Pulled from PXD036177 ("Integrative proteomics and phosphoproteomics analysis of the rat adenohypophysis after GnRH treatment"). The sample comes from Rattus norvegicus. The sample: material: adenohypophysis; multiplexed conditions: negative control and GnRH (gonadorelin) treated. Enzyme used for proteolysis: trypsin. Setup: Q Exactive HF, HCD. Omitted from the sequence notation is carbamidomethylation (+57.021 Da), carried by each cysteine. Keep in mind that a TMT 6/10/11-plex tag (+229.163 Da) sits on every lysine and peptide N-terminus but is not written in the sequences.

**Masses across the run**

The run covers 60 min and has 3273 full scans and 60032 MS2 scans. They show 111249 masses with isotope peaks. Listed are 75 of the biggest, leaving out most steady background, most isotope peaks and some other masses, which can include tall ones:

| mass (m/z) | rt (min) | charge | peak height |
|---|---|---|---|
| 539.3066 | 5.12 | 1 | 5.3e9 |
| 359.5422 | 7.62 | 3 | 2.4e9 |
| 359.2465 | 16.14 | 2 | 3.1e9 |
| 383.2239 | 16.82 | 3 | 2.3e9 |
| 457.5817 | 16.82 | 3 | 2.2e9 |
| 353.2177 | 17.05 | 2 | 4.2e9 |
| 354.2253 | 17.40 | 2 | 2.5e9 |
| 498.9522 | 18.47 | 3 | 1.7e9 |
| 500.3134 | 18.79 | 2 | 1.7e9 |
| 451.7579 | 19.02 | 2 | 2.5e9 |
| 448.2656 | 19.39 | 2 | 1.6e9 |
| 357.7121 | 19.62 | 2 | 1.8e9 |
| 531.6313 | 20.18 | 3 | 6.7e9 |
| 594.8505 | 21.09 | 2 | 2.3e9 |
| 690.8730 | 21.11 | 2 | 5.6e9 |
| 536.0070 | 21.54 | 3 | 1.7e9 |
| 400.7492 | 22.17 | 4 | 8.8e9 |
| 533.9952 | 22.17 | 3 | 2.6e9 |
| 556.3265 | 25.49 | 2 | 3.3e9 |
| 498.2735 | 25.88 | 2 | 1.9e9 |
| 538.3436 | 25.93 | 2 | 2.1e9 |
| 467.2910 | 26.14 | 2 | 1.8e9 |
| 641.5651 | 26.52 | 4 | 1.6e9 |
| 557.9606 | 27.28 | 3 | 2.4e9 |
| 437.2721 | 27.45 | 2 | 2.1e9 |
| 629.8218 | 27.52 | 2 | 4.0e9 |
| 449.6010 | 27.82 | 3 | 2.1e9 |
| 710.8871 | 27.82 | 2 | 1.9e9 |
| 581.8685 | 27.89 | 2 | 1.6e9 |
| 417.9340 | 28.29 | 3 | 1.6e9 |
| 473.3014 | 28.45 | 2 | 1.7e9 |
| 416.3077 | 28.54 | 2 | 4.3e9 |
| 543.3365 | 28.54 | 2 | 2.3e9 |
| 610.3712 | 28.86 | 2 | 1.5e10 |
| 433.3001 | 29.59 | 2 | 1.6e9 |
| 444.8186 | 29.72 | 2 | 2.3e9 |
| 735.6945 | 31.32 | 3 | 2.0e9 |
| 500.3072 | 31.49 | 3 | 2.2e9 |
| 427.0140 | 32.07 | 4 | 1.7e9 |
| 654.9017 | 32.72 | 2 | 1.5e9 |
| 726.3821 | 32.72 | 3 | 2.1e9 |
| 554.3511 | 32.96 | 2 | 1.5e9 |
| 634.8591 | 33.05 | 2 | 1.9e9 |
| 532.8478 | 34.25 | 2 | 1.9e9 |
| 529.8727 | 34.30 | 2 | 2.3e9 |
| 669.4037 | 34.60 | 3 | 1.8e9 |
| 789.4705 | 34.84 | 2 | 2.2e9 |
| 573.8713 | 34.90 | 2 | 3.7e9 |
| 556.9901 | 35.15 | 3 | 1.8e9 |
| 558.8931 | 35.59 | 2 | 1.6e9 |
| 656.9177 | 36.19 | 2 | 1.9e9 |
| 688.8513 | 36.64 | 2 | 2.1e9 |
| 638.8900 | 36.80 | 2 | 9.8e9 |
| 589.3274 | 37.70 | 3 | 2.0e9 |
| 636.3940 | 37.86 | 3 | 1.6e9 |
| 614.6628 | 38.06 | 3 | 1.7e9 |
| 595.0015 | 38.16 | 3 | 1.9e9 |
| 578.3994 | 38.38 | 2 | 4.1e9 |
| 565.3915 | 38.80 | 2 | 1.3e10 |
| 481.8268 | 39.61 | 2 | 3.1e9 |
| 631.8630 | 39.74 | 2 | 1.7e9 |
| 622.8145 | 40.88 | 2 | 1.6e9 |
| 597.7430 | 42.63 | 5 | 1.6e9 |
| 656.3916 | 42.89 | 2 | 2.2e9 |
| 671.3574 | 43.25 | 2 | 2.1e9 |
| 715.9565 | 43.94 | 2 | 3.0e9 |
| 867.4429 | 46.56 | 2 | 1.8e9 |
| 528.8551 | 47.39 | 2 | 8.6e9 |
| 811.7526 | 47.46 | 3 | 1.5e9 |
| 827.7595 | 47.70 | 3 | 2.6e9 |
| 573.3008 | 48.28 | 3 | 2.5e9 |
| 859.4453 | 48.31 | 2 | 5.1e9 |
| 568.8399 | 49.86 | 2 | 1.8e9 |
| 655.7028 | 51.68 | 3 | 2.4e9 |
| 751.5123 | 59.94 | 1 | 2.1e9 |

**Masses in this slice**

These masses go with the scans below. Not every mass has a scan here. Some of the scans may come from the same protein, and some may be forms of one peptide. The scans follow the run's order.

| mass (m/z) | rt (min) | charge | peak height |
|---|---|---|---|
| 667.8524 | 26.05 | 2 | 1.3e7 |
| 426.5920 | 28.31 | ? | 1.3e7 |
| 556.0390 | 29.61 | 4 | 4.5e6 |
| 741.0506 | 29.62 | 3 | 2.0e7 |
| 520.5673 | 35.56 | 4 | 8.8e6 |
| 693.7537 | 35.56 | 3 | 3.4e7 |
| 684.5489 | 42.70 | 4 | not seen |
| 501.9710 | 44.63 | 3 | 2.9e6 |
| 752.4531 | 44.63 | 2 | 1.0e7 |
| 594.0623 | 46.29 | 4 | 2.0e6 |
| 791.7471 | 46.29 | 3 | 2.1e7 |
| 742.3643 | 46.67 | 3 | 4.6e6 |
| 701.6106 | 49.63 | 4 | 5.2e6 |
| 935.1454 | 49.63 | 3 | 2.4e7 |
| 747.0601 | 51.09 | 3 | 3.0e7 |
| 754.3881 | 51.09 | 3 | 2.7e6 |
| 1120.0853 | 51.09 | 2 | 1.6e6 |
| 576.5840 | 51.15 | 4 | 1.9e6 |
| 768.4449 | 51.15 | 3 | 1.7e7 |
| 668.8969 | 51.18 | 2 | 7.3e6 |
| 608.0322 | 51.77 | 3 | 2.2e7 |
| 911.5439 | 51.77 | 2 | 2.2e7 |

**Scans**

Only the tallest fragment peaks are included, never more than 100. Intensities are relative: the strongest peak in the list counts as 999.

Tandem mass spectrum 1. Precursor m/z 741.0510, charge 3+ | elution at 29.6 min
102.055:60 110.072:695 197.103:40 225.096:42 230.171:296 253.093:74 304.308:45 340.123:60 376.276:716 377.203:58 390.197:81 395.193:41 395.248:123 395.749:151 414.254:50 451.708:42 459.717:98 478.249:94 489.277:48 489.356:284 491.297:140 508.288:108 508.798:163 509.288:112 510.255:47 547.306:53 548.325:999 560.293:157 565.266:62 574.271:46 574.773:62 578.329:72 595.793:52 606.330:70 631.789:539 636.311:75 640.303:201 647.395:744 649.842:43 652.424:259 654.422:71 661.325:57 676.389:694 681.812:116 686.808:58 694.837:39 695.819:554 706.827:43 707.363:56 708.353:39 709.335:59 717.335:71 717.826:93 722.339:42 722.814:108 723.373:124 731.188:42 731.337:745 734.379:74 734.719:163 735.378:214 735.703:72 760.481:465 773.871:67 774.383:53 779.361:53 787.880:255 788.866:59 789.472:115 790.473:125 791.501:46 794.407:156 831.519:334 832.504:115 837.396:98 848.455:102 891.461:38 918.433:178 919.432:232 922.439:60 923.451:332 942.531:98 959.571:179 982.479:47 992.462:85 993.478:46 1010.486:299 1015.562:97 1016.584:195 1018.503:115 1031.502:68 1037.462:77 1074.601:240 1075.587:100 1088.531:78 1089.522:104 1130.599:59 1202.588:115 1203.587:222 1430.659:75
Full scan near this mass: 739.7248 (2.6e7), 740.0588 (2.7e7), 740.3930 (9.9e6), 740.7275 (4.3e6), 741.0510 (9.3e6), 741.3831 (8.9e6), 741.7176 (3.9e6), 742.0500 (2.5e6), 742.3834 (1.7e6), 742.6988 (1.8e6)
Proposed peptide: CVAYAESHDQALVGDK [99%]
What each peak is:
imm E: 102.055
imm H: 110.072
cleaved tag: 230.171
int(HD): 253.093
int(SHD): 340.123
y1: 376.276
b1: 390.197
b2: 489.277
y2: 491.297
y3: 548.325
b8-H2O 2+: 565.266
b8 2+: 574.271
b8 2+ 13C: 574.773
y9 2+: 606.330
b9 2+: 631.789
y4: 647.395
y10 2+: 649.842
b10-H2O 2+: 686.808
b10 2+: 695.819
b11-H2O 2+: 722.339
b11-NH3 2+: 722.814
b4: 723.373
b11 2+: 731.337
parent-NH3 3+: 735.378
y5: 760.481
b12-NH3 2+: 779.361
b12 2+: 787.880
b5: 794.407
y6: 831.519
b6: 923.451
y7-NH3: 942.531
y7: 959.571
b7-H2O: 992.462
b7: 1010.486
y8: 1074.601

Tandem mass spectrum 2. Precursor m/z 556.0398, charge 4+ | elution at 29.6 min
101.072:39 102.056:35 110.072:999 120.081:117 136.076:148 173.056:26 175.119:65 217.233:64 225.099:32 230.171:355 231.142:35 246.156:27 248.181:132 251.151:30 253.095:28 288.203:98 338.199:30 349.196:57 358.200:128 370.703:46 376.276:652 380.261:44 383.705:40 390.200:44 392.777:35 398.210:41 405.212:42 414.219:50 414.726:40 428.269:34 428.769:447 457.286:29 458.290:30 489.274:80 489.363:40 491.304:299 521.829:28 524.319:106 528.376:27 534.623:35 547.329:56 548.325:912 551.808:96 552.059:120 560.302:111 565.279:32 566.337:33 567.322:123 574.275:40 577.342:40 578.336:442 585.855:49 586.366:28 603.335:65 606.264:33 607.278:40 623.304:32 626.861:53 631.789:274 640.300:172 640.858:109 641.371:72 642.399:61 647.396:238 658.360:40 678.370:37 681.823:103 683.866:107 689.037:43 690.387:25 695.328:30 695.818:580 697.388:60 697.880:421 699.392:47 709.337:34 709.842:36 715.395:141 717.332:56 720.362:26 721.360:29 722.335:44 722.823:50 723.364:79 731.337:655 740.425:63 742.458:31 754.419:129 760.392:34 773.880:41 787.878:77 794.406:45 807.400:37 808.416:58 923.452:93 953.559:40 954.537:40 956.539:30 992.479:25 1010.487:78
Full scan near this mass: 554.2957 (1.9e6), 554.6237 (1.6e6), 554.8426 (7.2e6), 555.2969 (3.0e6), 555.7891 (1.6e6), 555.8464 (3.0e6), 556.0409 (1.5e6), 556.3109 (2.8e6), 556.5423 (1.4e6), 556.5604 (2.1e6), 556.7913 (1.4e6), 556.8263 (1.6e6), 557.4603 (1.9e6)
Same neutral mass as scan 1, at another charge and at about the same time. The peaks in common include scan 1's b9 2+, b10 2+, b11 2+, b12 2+, y1, y2, y3 and y4.
Proposed peptide: CVAYAESHDQALVGDK [99%]
What each peak is:
imm Q: 101.072
imm E: 102.056
imm H: 110.072
imm Y: 136.076
int(GD): 173.056
int(SH): 225.099
cleaved tag: 230.171
y2 2+: 246.156
int(HD): 253.095
y1: 376.276
b1: 390.200
int(VAYA): 405.212
b2: 489.274
y2: 491.304
y3: 548.325
b3: 560.302
b8 2+: 574.275
b9 2+: 631.789
y4: 647.396
b10 2+: 695.818
b11-H2O 2+: 722.335
b11-NH3 2+: 722.823
b11 2+: 731.337
b12 2+: 787.878
b5: 794.406
b6: 923.452
b7-H2O: 992.479
b7: 1010.487

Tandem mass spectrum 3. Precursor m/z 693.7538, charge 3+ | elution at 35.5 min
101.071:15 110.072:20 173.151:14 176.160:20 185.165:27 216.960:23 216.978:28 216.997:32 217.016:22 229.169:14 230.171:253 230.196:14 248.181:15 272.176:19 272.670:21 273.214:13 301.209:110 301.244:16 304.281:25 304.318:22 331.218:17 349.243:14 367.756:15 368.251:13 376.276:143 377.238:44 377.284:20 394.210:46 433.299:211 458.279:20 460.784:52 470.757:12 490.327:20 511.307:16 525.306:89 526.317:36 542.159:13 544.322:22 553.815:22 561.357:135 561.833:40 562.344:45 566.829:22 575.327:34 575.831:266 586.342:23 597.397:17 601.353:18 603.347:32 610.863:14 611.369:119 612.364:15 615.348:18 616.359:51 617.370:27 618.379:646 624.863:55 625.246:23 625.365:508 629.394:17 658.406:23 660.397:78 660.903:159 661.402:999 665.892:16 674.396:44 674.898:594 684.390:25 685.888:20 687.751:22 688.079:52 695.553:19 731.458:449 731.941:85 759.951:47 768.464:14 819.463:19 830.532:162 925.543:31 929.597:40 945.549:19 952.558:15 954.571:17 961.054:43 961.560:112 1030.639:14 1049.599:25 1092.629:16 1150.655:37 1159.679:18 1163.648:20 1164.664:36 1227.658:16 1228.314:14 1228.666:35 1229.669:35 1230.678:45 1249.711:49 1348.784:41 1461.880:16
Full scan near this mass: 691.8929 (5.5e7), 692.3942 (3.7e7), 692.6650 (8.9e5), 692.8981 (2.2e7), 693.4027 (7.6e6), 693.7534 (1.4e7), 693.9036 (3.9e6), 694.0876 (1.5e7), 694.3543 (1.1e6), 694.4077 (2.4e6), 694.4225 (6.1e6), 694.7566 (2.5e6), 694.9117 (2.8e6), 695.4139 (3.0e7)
Proposed peptide: FKGEETVVIGQGK [99%]
What each peak is:
imm Q: 101.071
cleaved tag: 230.171
y3-NH3 2+: 272.670
a1: 349.243
b2 2+: 367.756
y1: 376.276
b1: 377.238
y2: 433.299
b4 2+: 460.784
b5 2+: 525.306
y3: 561.357
b6-H2O 2+: 566.829
b6 2+: 575.831
y4-NH3: 601.353
b7-H2O 2+: 616.359
y4: 618.379
b7 2+: 625.365
b8-H2O 2+: 665.892
b8 2+: 674.898
parent-H2O 3+: 687.751
parent-NH3 3+: 688.079
y5: 731.458
b10 2+: 759.951
y6: 830.532
y7: 929.597
y8: 1030.639
b5: 1049.599
b6: 1150.655
y9: 1159.679
b7: 1249.711
b8: 1348.784
b9: 1461.880

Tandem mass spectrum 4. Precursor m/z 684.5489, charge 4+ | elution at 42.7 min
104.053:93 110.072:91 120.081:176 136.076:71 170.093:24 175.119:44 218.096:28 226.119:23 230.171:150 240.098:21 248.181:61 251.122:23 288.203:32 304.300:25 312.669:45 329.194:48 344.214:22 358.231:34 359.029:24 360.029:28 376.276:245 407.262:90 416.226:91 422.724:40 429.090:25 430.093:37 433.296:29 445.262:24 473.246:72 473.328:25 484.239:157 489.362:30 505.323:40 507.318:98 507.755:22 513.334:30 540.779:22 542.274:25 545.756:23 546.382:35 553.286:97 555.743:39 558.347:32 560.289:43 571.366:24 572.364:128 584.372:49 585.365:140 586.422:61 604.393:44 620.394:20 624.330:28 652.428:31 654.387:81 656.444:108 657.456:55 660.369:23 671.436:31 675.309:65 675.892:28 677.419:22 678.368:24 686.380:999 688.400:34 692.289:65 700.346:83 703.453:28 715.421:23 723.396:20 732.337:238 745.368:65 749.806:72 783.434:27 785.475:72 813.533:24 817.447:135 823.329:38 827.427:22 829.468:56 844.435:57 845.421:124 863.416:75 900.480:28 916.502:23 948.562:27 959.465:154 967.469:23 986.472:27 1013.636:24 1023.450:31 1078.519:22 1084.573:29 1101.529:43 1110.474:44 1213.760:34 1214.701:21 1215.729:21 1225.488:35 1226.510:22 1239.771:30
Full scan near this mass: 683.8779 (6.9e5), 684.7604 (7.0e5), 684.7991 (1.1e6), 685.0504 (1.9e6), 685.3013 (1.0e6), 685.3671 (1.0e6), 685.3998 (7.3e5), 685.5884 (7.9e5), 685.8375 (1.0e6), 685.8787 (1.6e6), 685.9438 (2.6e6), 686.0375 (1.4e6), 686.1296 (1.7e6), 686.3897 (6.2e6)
Proposed peptide: NSEDGLNMFDGTDSCYFHSGPR [99%]
What each peak is:
imm M: 104.053
imm H: 110.072
imm F: 120.081
imm Y: 136.076
y1: 175.119
cleaved tag: 230.171
y3: 329.194
b1: 344.214
y4: 416.226
b3-H2O: 542.274
y5: 553.286
y9 2+: 555.743
b3: 560.289
b4: 675.309
y12 2+: 692.289
y6: 700.346
b5: 732.337
y13 2+: 749.806
y14 2+: 823.329
b6: 845.421
y7: 863.416
b7: 959.465
y8: 1023.450
y9: 1110.474

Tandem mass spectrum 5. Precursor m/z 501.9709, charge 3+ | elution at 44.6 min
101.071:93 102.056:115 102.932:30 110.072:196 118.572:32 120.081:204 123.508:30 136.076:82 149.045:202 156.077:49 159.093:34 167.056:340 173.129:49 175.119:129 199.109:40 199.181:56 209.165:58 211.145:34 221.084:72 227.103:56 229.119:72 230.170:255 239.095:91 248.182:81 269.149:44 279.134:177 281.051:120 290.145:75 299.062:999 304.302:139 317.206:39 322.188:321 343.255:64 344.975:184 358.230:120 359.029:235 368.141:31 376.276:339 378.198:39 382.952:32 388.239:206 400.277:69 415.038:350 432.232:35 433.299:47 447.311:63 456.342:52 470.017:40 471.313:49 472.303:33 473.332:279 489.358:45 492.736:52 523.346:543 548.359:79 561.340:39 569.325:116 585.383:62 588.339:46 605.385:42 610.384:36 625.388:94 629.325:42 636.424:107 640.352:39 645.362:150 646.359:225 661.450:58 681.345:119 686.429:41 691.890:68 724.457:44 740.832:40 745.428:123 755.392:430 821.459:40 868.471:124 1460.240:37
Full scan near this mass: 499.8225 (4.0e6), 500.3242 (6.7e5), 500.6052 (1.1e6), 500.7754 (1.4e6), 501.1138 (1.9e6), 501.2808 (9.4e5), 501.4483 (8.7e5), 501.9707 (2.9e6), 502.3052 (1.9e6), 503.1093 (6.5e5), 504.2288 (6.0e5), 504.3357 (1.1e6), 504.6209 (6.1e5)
Proposed peptide: GAPNADLIFK [99%]
What each peak is:
imm F: 120.081
cleaved tag: 230.170
b2: 358.230
y1: 376.276
y2: 523.346
b4: 569.325
y3: 636.424
b5: 640.352
b6: 755.392
b7: 868.471

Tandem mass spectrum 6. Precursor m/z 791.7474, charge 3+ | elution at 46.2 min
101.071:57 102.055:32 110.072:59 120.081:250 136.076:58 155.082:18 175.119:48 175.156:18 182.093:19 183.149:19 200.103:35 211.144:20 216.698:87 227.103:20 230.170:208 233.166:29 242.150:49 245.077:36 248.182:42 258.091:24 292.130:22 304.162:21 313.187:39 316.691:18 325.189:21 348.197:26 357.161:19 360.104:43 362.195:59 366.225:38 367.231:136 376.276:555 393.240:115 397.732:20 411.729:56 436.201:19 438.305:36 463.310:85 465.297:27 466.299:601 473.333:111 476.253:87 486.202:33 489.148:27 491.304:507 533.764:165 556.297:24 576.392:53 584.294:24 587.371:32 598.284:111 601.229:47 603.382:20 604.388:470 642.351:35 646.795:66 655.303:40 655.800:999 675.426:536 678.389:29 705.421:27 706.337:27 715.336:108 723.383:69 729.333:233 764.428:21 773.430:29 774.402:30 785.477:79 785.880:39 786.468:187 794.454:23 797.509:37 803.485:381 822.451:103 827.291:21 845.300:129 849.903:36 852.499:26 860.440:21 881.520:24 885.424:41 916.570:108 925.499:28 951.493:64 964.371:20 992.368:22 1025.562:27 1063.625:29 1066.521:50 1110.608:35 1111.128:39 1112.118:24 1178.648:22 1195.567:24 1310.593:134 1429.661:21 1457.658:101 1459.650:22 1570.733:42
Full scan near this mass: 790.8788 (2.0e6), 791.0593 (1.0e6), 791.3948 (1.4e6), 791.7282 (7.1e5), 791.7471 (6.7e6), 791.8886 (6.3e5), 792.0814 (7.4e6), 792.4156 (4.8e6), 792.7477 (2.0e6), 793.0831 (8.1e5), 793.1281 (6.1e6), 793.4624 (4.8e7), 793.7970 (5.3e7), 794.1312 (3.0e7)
Proposed peptide: HVPCVEDEDFIQALDK [99%]
What each peak is:
imm Q: 101.071
imm E: 102.055
imm H: 110.072
imm F: 120.081
int(QA): 200.103
cleaved tag: 230.170
int(IQ): 242.150
int(ED): 245.077
int(PC): 258.091
int(IQA): 313.187
int(VPC): 357.161
int(DED): 360.104
b4 2+: 362.195
b1: 367.231
y1: 376.276
y5-H2O 2+: 393.240
b5 2+: 411.729
a2: 438.305
b2: 466.299
b6 2+: 476.253
int(PCVE): 486.202
int(EDED): 489.148
y2: 491.304
b7 2+: 533.764
b8 2+: 598.284
int(PCVED): 601.229
y3: 604.388
b9-H2O 2+: 646.795
b9 2+: 655.800
y4: 675.426
b4: 723.383
b10 2+: 729.333
y5-H2O: 785.477
b11 2+: 785.880
a5: 794.454
y5: 803.485
b5: 822.451
b12 2+: 849.903
b13 2+: 885.424
y6: 916.570
b6: 951.493
b7: 1066.521
b8: 1195.567
b9: 1310.593
a10: 1429.661
b10: 1457.658
b11: 1570.733

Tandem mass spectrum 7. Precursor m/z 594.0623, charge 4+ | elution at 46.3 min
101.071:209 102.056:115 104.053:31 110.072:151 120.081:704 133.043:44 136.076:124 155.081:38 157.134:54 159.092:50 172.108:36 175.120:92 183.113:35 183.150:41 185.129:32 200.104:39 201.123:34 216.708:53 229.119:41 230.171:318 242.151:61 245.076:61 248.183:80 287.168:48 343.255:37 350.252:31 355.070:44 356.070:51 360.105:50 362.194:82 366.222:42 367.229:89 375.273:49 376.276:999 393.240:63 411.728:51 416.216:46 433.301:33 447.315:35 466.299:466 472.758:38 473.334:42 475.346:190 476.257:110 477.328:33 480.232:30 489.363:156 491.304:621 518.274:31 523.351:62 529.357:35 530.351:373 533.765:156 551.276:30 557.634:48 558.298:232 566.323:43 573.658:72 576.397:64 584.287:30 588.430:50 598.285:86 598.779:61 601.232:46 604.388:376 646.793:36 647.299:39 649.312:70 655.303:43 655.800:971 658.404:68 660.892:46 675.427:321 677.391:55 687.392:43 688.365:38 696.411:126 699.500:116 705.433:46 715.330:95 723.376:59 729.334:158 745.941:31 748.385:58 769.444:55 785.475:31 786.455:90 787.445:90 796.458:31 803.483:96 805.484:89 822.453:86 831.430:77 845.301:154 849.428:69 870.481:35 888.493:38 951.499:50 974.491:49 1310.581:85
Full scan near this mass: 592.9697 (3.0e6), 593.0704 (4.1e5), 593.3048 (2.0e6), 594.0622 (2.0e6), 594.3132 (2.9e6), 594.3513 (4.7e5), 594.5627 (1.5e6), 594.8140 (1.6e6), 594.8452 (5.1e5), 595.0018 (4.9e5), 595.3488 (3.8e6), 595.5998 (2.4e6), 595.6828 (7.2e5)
Same neutral mass as scan 6, in a different charge state and at about the same time. Recurring here: scan 6's b9, b9 2+, b10 2+, y1, y2, y3, y4 and y5.
Proposed peptide: HVPCVEDEDFIQALDK [99%]
What each peak is:
imm Q: 101.071
imm E: 102.056
imm H: 110.072
imm F: 120.081
imm C(cam): 133.043
int(AL-CO): 157.134
int(QA-CO): 172.108
int(AL): 185.129
int(QA): 200.104
int(VE-CO): 201.123
int(VE): 229.119
cleaved tag: 230.171
int(IQ): 242.151
int(ED): 245.076
int(DED): 360.105
b4 2+: 362.194
b1: 367.229
y1: 376.276
y5-H2O 2+: 393.240
b5 2+: 411.728
b2: 466.299
b6 2+: 476.257
y2: 491.304
b7 2+: 533.765
b8 2+: 598.285
int(PCVED): 601.232
y3: 604.388
b9-H2O 2+: 646.793
b9-H2O 2+ 13C: 647.299
b9 2+: 655.800
y4-NH3: 658.404
y4: 675.427
b4: 723.376
b10 2+: 729.334
y5-H2O: 785.475
y5-NH3: 786.455
y5: 803.483
b5: 822.453
b6: 951.499
b9: 1310.581

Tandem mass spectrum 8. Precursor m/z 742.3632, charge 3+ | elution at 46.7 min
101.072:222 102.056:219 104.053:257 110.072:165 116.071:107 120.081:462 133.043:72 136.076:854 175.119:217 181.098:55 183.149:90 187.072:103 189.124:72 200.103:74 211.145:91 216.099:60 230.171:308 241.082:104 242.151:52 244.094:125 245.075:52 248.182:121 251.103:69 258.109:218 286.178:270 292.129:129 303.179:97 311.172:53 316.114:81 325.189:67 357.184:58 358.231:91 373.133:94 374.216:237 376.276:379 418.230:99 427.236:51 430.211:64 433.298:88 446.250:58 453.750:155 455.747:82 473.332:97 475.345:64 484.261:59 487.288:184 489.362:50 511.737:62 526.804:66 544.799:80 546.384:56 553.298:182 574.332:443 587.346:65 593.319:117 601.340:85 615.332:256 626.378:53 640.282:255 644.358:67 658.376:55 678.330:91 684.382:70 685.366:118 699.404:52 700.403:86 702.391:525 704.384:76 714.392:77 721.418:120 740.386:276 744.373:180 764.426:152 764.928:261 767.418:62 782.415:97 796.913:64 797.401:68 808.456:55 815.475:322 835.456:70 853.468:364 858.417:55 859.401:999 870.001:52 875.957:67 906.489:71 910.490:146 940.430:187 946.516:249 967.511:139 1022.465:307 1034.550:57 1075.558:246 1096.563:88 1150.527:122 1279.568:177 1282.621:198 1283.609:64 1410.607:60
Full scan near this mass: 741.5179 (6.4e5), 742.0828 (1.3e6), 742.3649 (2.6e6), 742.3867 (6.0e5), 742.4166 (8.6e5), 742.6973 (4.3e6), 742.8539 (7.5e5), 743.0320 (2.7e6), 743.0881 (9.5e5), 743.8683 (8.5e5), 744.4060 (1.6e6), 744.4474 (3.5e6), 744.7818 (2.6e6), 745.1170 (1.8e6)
Proposed peptide: QEQEDYQEMLQSLAQR [99%]
What each peak is:
imm Q: 101.072
imm E: 102.056
imm M: 104.053
imm Y: 136.076
y1: 175.119
cleaved tag: 230.171
y2: 303.179
b1: 358.231
y3: 374.216
y5: 574.332
b3: 615.332
y6-H2O: 684.382
y6-NH3: 685.366
y6: 702.391
b4: 744.373
y7: 815.475
b5: 859.401
y8: 946.516
b6: 1022.465
y9: 1075.558
b7: 1150.527
b8: 1279.568
b9: 1410.607

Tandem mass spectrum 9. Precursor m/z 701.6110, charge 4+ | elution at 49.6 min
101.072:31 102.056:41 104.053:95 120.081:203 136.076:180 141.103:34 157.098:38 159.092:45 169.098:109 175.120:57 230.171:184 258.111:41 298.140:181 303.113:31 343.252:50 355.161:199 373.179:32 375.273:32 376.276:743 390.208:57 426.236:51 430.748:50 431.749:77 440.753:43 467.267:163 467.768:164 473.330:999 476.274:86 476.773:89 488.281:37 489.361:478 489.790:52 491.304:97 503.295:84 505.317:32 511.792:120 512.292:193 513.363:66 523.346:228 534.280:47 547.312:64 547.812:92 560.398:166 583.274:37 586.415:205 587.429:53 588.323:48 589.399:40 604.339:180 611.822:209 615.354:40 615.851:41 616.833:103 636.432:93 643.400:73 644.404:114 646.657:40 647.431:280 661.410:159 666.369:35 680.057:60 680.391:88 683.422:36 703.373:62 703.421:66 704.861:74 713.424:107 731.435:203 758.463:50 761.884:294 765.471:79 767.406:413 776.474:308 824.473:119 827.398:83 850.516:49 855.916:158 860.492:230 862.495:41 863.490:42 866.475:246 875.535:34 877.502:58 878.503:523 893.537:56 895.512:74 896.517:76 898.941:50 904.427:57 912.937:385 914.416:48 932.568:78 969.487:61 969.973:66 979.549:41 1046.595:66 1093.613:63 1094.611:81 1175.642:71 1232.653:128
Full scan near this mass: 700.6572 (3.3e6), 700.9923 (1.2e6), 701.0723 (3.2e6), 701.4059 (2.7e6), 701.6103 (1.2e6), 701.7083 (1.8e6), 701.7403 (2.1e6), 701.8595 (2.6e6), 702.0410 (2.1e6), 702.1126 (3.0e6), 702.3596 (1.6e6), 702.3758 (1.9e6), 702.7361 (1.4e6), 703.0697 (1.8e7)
Proposed peptide: EFKDEDWNMGNIVYTLTNR [99%]
What each peak is:
imm E: 102.056
imm M: 104.053
imm F: 120.081
imm Y: 136.076
imm W: 159.092
y1: 175.120
cleaved tag: 230.171
int(NMG): 303.113
y3-NH3: 373.179
y3: 390.208
b4 2+: 489.790
y4: 503.295
y9 2+: 547.312
y5: 604.339
b6 2+: 611.822
b7 2+: 704.861
b8 2+: 761.884
y6: 767.406
b9 2+: 827.398
b10 2+: 855.916
y7: 866.475
b11-NH3 2+: 904.427
b11 2+: 912.937
b12 2+: 969.487
y8: 979.549
y9: 1093.613
y9 13C: 1094.611

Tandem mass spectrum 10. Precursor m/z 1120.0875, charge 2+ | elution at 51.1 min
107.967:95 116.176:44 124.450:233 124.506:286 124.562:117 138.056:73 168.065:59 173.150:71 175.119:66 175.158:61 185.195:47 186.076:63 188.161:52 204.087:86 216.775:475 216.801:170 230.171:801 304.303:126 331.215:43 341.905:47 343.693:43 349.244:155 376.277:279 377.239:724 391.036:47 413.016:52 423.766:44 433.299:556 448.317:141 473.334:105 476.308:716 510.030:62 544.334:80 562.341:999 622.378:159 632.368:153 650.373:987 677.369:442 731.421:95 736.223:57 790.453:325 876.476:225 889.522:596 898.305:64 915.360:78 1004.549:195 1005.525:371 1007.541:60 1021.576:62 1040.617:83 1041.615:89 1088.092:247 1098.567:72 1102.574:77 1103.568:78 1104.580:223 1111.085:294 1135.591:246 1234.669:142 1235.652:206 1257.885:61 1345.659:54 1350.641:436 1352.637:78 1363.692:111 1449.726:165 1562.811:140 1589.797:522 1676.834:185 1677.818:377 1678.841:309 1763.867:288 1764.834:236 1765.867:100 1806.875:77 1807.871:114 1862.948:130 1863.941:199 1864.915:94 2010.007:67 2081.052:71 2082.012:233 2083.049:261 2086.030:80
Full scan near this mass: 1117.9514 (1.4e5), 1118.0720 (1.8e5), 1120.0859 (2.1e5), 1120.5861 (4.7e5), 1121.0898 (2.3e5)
Proposed peptide: FVSSPEEVMDVIDEGK [99%]
What each peak is:
cleaved tag: 230.171
a1: 349.244
y1: 376.277
b1: 377.239
y2: 433.299
a2: 448.317
b2: 476.308
y3-H2O: 544.334
y3: 562.341
a4: 622.378
b4-H2O: 632.368
b4: 650.373
y4: 677.369
y5: 790.453
b6: 876.476
y6: 889.522
y7: 1004.549
b8: 1104.580
parent-H2O 2+: 1111.085
y8: 1135.591
y9: 1234.669
b10: 1350.641
y10: 1363.692
b11: 1449.726
b12: 1562.811
y12: 1589.797
y13: 1676.834
b13: 1677.818
y14: 1763.867
b14: 1806.875
b14 13C: 1807.871
y15: 1862.948
y15 13C: 1863.941

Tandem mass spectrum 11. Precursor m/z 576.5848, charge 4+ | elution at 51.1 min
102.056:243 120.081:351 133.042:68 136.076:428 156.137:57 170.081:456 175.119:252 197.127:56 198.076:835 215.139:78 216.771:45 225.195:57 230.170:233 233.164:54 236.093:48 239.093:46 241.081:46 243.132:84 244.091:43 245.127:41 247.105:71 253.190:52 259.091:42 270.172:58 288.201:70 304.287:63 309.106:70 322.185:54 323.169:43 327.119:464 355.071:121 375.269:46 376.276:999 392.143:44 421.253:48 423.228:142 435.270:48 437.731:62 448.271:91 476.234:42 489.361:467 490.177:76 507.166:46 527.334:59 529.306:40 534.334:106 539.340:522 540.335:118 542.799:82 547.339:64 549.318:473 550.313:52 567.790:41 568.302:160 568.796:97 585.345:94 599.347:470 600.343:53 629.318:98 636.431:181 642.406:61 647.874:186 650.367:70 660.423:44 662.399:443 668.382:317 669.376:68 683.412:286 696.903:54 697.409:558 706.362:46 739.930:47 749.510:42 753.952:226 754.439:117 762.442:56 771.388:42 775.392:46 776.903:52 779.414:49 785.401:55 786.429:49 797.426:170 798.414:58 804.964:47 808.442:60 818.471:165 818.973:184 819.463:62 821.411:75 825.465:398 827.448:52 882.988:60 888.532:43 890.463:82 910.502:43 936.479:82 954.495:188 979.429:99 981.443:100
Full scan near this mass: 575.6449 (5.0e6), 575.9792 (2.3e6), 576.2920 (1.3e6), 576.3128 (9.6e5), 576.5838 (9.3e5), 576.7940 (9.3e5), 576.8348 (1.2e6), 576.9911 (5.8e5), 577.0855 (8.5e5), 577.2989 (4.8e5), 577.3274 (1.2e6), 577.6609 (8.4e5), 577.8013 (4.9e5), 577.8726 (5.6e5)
Proposed peptide: MDELRPLIPVLEEYK [99%]
What each peak is:
imm E: 102.056
imm Y: 136.076
cleaved tag: 230.170
y2 2+: 270.172
y1: 376.276
b2: 476.234
y2: 539.340
int(PVLEE): 568.302
b8 2+: 599.347
b9 2+: 647.874
y3-H2O: 650.367
y3: 668.382
b10 2+: 697.409
b11 2+: 753.952
y4-H2O: 779.414
y4: 797.426
b12 2+: 818.471
b12 2+ 13C: 818.973
b13 2+: 882.988
y5: 910.502
b6-NH3: 954.495

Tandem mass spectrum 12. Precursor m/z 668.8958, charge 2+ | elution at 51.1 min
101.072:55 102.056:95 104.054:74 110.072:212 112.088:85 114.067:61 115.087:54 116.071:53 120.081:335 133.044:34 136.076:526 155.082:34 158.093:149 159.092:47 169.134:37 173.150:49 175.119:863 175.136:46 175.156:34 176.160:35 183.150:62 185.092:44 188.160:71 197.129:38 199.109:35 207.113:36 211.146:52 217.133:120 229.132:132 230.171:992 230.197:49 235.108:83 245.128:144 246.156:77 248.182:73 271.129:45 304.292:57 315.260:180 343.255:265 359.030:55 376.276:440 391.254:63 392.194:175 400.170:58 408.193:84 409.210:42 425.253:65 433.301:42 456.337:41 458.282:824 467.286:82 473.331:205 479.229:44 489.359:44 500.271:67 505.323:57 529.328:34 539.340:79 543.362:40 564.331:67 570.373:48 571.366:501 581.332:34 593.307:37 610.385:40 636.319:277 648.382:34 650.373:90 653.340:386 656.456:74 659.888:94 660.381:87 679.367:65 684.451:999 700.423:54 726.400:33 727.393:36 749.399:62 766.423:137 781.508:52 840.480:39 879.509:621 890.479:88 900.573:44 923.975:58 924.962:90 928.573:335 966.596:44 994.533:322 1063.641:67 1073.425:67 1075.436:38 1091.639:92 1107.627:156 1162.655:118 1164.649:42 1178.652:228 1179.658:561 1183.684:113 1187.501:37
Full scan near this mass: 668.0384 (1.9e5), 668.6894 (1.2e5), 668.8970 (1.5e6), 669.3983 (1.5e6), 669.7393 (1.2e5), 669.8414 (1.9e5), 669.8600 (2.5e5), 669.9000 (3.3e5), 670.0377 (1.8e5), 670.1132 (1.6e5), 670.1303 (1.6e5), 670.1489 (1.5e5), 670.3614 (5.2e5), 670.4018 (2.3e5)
Proposed peptide: LDLLPFYAR [99%]
What each peak is:
imm R-NH3: 112.088
imm F: 120.081
imm Y: 136.076
y1-NH3: 158.093
y1: 175.119
int(LP-CO): 183.150
int(YA-CO): 207.113
int(LP): 211.146
int(PF-CO): 217.133
y2-NH3: 229.132
cleaved tag: 230.171
int(YA): 235.108
int(PF): 245.128
y2: 246.156
a1: 315.260
b1: 343.255
y3-NH3: 392.194
int(PFY): 408.193
b2: 458.282
int(PFYA): 479.229
b3: 571.366
y5-NH3: 636.319
y5: 653.340
a4: 656.456
parent-H2O 2+: 659.888
parent-NH3 2+: 660.381
b4: 684.451
y6-NH3: 749.399
y6: 766.423
b5: 781.508
y7: 879.509
a6: 900.573
b6: 928.573
y8: 994.533
a7: 1063.641
b7: 1091.639

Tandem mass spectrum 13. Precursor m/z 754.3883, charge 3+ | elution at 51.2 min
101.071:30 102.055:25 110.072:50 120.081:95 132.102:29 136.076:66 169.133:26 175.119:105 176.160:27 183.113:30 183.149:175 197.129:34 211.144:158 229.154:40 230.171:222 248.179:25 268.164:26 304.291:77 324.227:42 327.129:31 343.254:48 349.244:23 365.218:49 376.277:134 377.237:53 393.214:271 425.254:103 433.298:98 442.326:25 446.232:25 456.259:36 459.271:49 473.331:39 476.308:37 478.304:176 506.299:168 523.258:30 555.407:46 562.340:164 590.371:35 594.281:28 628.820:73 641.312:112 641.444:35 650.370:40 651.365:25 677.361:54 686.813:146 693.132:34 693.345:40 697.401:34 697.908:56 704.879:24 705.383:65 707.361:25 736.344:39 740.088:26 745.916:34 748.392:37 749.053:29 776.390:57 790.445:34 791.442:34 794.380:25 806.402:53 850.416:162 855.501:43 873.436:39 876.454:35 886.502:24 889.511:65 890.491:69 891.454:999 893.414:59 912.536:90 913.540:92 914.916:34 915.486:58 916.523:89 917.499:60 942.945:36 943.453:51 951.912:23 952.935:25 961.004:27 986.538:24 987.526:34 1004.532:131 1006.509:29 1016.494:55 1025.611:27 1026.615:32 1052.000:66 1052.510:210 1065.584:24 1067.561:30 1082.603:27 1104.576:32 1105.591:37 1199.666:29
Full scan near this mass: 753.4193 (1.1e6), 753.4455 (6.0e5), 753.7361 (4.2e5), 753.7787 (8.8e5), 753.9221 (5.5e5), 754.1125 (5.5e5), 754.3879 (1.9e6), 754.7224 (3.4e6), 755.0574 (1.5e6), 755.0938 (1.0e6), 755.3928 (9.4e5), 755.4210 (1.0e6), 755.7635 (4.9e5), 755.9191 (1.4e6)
Compared with scan 10, the neutral mass is about 21.98 Da heavier. The peaks in common include scan 10's b4, b8, y1, y2, y3, y4, y5 and y6.
Proposed peptide: FVSSPEEVMDVIDEGK, carrying a sodium ion in place of a proton (+21.982 Da) at an undetermined site [90%]
What each peak is:
imm E: 102.055
imm F: 120.081
cleaved tag: 230.171
a1: 349.244
y1: 376.277
b1: 377.237
y2: 433.298
b2: 476.308
y3: 562.340
y9 2+: 628.820
b4: 650.370
y4: 677.361
y10 2+: 693.345
parent-H2O 3+: 748.392
y5: 790.445
y5 13C: 791.442
y12 2+: 806.402
b6: 876.454
y6: 889.511
y14 2+: 893.414
y15 2+: 942.945
y15 2+ 13C: 943.453
b8: 1104.576

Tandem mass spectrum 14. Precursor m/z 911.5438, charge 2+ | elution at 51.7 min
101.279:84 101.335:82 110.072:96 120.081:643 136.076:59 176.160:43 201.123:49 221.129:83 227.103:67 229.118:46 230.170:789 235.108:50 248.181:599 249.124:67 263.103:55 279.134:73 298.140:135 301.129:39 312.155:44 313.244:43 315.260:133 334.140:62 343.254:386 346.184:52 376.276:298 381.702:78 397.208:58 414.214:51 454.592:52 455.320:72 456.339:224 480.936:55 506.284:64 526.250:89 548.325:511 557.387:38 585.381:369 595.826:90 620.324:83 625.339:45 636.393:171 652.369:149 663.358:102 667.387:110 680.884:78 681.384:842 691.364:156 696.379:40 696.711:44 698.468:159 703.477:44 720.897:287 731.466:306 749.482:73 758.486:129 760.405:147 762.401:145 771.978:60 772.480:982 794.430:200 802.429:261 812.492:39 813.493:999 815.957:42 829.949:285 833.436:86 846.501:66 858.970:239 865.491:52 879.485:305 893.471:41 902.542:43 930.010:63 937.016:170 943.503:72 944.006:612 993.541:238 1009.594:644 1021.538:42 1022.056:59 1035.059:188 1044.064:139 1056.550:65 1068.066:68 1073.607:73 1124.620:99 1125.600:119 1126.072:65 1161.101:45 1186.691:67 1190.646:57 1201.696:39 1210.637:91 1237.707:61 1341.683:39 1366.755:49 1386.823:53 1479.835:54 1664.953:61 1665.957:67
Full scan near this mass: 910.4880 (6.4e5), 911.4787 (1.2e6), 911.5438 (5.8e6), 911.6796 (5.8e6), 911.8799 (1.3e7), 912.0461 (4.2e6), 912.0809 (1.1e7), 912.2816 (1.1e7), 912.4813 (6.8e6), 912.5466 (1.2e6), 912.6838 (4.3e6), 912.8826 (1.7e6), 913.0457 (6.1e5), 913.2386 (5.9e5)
Proposed peptide: LLEIDPYLKPY [99%]
What each peak is:
imm Y: 136.076
cleaved tag: 230.170
y2: 279.134
a1: 315.260
b1: 343.254
b2: 456.339
a3: 557.387
b3: 585.381
y3: 636.393
b4: 698.468
y4-H2O: 731.466
y4: 749.482
b9 2+: 772.480
b10-NH3 2+: 812.492
b5: 813.493
parent-H2O 2+: 902.542
y6: 1009.594
b7: 1073.607
y7: 1124.620
b8: 1186.691
y8: 1237.707
y9: 1366.755
y10: 1479.835

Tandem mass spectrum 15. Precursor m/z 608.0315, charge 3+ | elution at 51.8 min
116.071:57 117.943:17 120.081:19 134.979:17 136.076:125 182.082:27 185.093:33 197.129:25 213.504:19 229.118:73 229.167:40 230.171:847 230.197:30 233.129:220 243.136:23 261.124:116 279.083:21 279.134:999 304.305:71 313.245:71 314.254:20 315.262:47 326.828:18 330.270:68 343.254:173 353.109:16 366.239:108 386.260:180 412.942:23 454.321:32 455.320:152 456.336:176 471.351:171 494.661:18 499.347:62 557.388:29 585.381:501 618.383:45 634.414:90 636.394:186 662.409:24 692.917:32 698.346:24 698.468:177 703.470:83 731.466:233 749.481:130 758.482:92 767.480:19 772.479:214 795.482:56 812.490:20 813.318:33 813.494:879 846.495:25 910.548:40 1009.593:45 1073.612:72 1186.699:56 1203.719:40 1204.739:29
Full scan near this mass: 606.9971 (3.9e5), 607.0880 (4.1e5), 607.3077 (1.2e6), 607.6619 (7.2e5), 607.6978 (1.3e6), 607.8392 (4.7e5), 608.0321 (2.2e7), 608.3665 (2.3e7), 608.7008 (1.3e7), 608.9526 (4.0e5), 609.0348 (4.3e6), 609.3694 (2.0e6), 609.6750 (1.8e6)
The same neutral mass as scan 14, at another charge and at about the same time. Recurring here: that scan's b5, b7, b8, b9 2+, y2, y3, y4 and y6.
Proposed peptide: LLEIDPYLKPY [99%]
What each peak is:
imm Y: 136.076
y1: 182.082
int(ID): 229.118
cleaved tag: 230.171
int(LE): 243.136
y2-H2O: 261.124
y2: 279.134
a1: 315.262
b1: 343.254
int(KP): 455.320
b2: 456.336
int(LK): 471.351
a3: 557.388
b3: 585.381
y3-H2O: 618.383
int(YLK): 634.414
y3: 636.394
b4: 698.468
y4-H2O: 731.466
y4: 749.481
b9 2+: 772.479
b5-H2O: 795.482
b10-NH3 2+: 812.490
b5: 813.494
b6: 910.548
y6: 1009.593
b7: 1073.612
b8: 1186.699

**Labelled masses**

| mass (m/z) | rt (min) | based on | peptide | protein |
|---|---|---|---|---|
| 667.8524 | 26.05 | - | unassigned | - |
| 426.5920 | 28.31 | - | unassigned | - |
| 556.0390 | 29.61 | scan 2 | CVAYAESHDQALVGDK | Gbe1 |
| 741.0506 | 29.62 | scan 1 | CVAYAESHDQALVGDK | Gbe1 |
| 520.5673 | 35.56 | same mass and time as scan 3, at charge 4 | FKGEETVVIGQGK | Kif5c |
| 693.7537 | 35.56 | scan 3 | FKGEETVVIGQGK | Kif5c |
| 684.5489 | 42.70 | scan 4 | NSEDGLNMFDGTDSCYFHSGPR | Gbe1 |
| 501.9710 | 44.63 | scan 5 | GAPNADLIFK | Upf2 |
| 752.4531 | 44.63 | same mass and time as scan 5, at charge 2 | GAPNADLIFK | Upf2 |
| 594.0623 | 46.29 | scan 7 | HVPCVEDEDFIQALDK | Upf2 |
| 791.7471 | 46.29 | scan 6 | HVPCVEDEDFIQALDK | Upf2 |
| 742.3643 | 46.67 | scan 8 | QEQEDYQEMLQSLAQR | Upf2 |
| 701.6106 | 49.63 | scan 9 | EFKDEDWNMGNIVYTLTNR | Gbe1 |
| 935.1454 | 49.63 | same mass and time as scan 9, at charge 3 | EFKDEDWNMGNIVYTLTNR | Gbe1 |
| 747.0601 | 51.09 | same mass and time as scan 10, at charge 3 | FVSSPEEVMDVIDEGK | Kif5c |
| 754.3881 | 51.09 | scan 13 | FVSSPEEVMDVIDEGK with a sodium ion in place of a proton (+21.982 Da); the site is not settled | Kif5c |
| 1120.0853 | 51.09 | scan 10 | FVSSPEEVMDVIDEGK | Kif5c |
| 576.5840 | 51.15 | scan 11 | MDELRPLIPVLEEYK | Olfm1 |
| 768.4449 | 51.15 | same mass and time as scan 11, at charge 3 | MDELRPLIPVLEEYK | Olfm1 |
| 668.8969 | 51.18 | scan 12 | LDLLPFYAR | Upf2 |
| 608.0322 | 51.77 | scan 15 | LLEIDPYLKPY | Gbe1 |
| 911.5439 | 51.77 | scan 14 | LLEIDPYLKPY | Gbe1 |

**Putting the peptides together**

- Scans 1, 2, 4, 9, 14 and 15: 4 peptides of 1,4-alpha-glucan branching enzyme (Gbe1, A0A0G2JTB2). These scans cover residues 31-41, 295-316, 449-467 and 473-488 of its 727 residues.
- Scans 3, 10 and 13: 2 peptides of Kinesin heavy chain isoform 5C (Kif5c, P56536). These scans cover residues 33-45 and 173-188 of its 955 residues.
- Scans 5, 6, 7, 8 and 12: 4 peptides of UPF2, regulator of nonsense mediated mRNA decay (Upf2, A0ABK0L3P4). These scans cover residues 622-630, 1109-1124, 1228-1243 and 1262-1271 of its 1277 residues.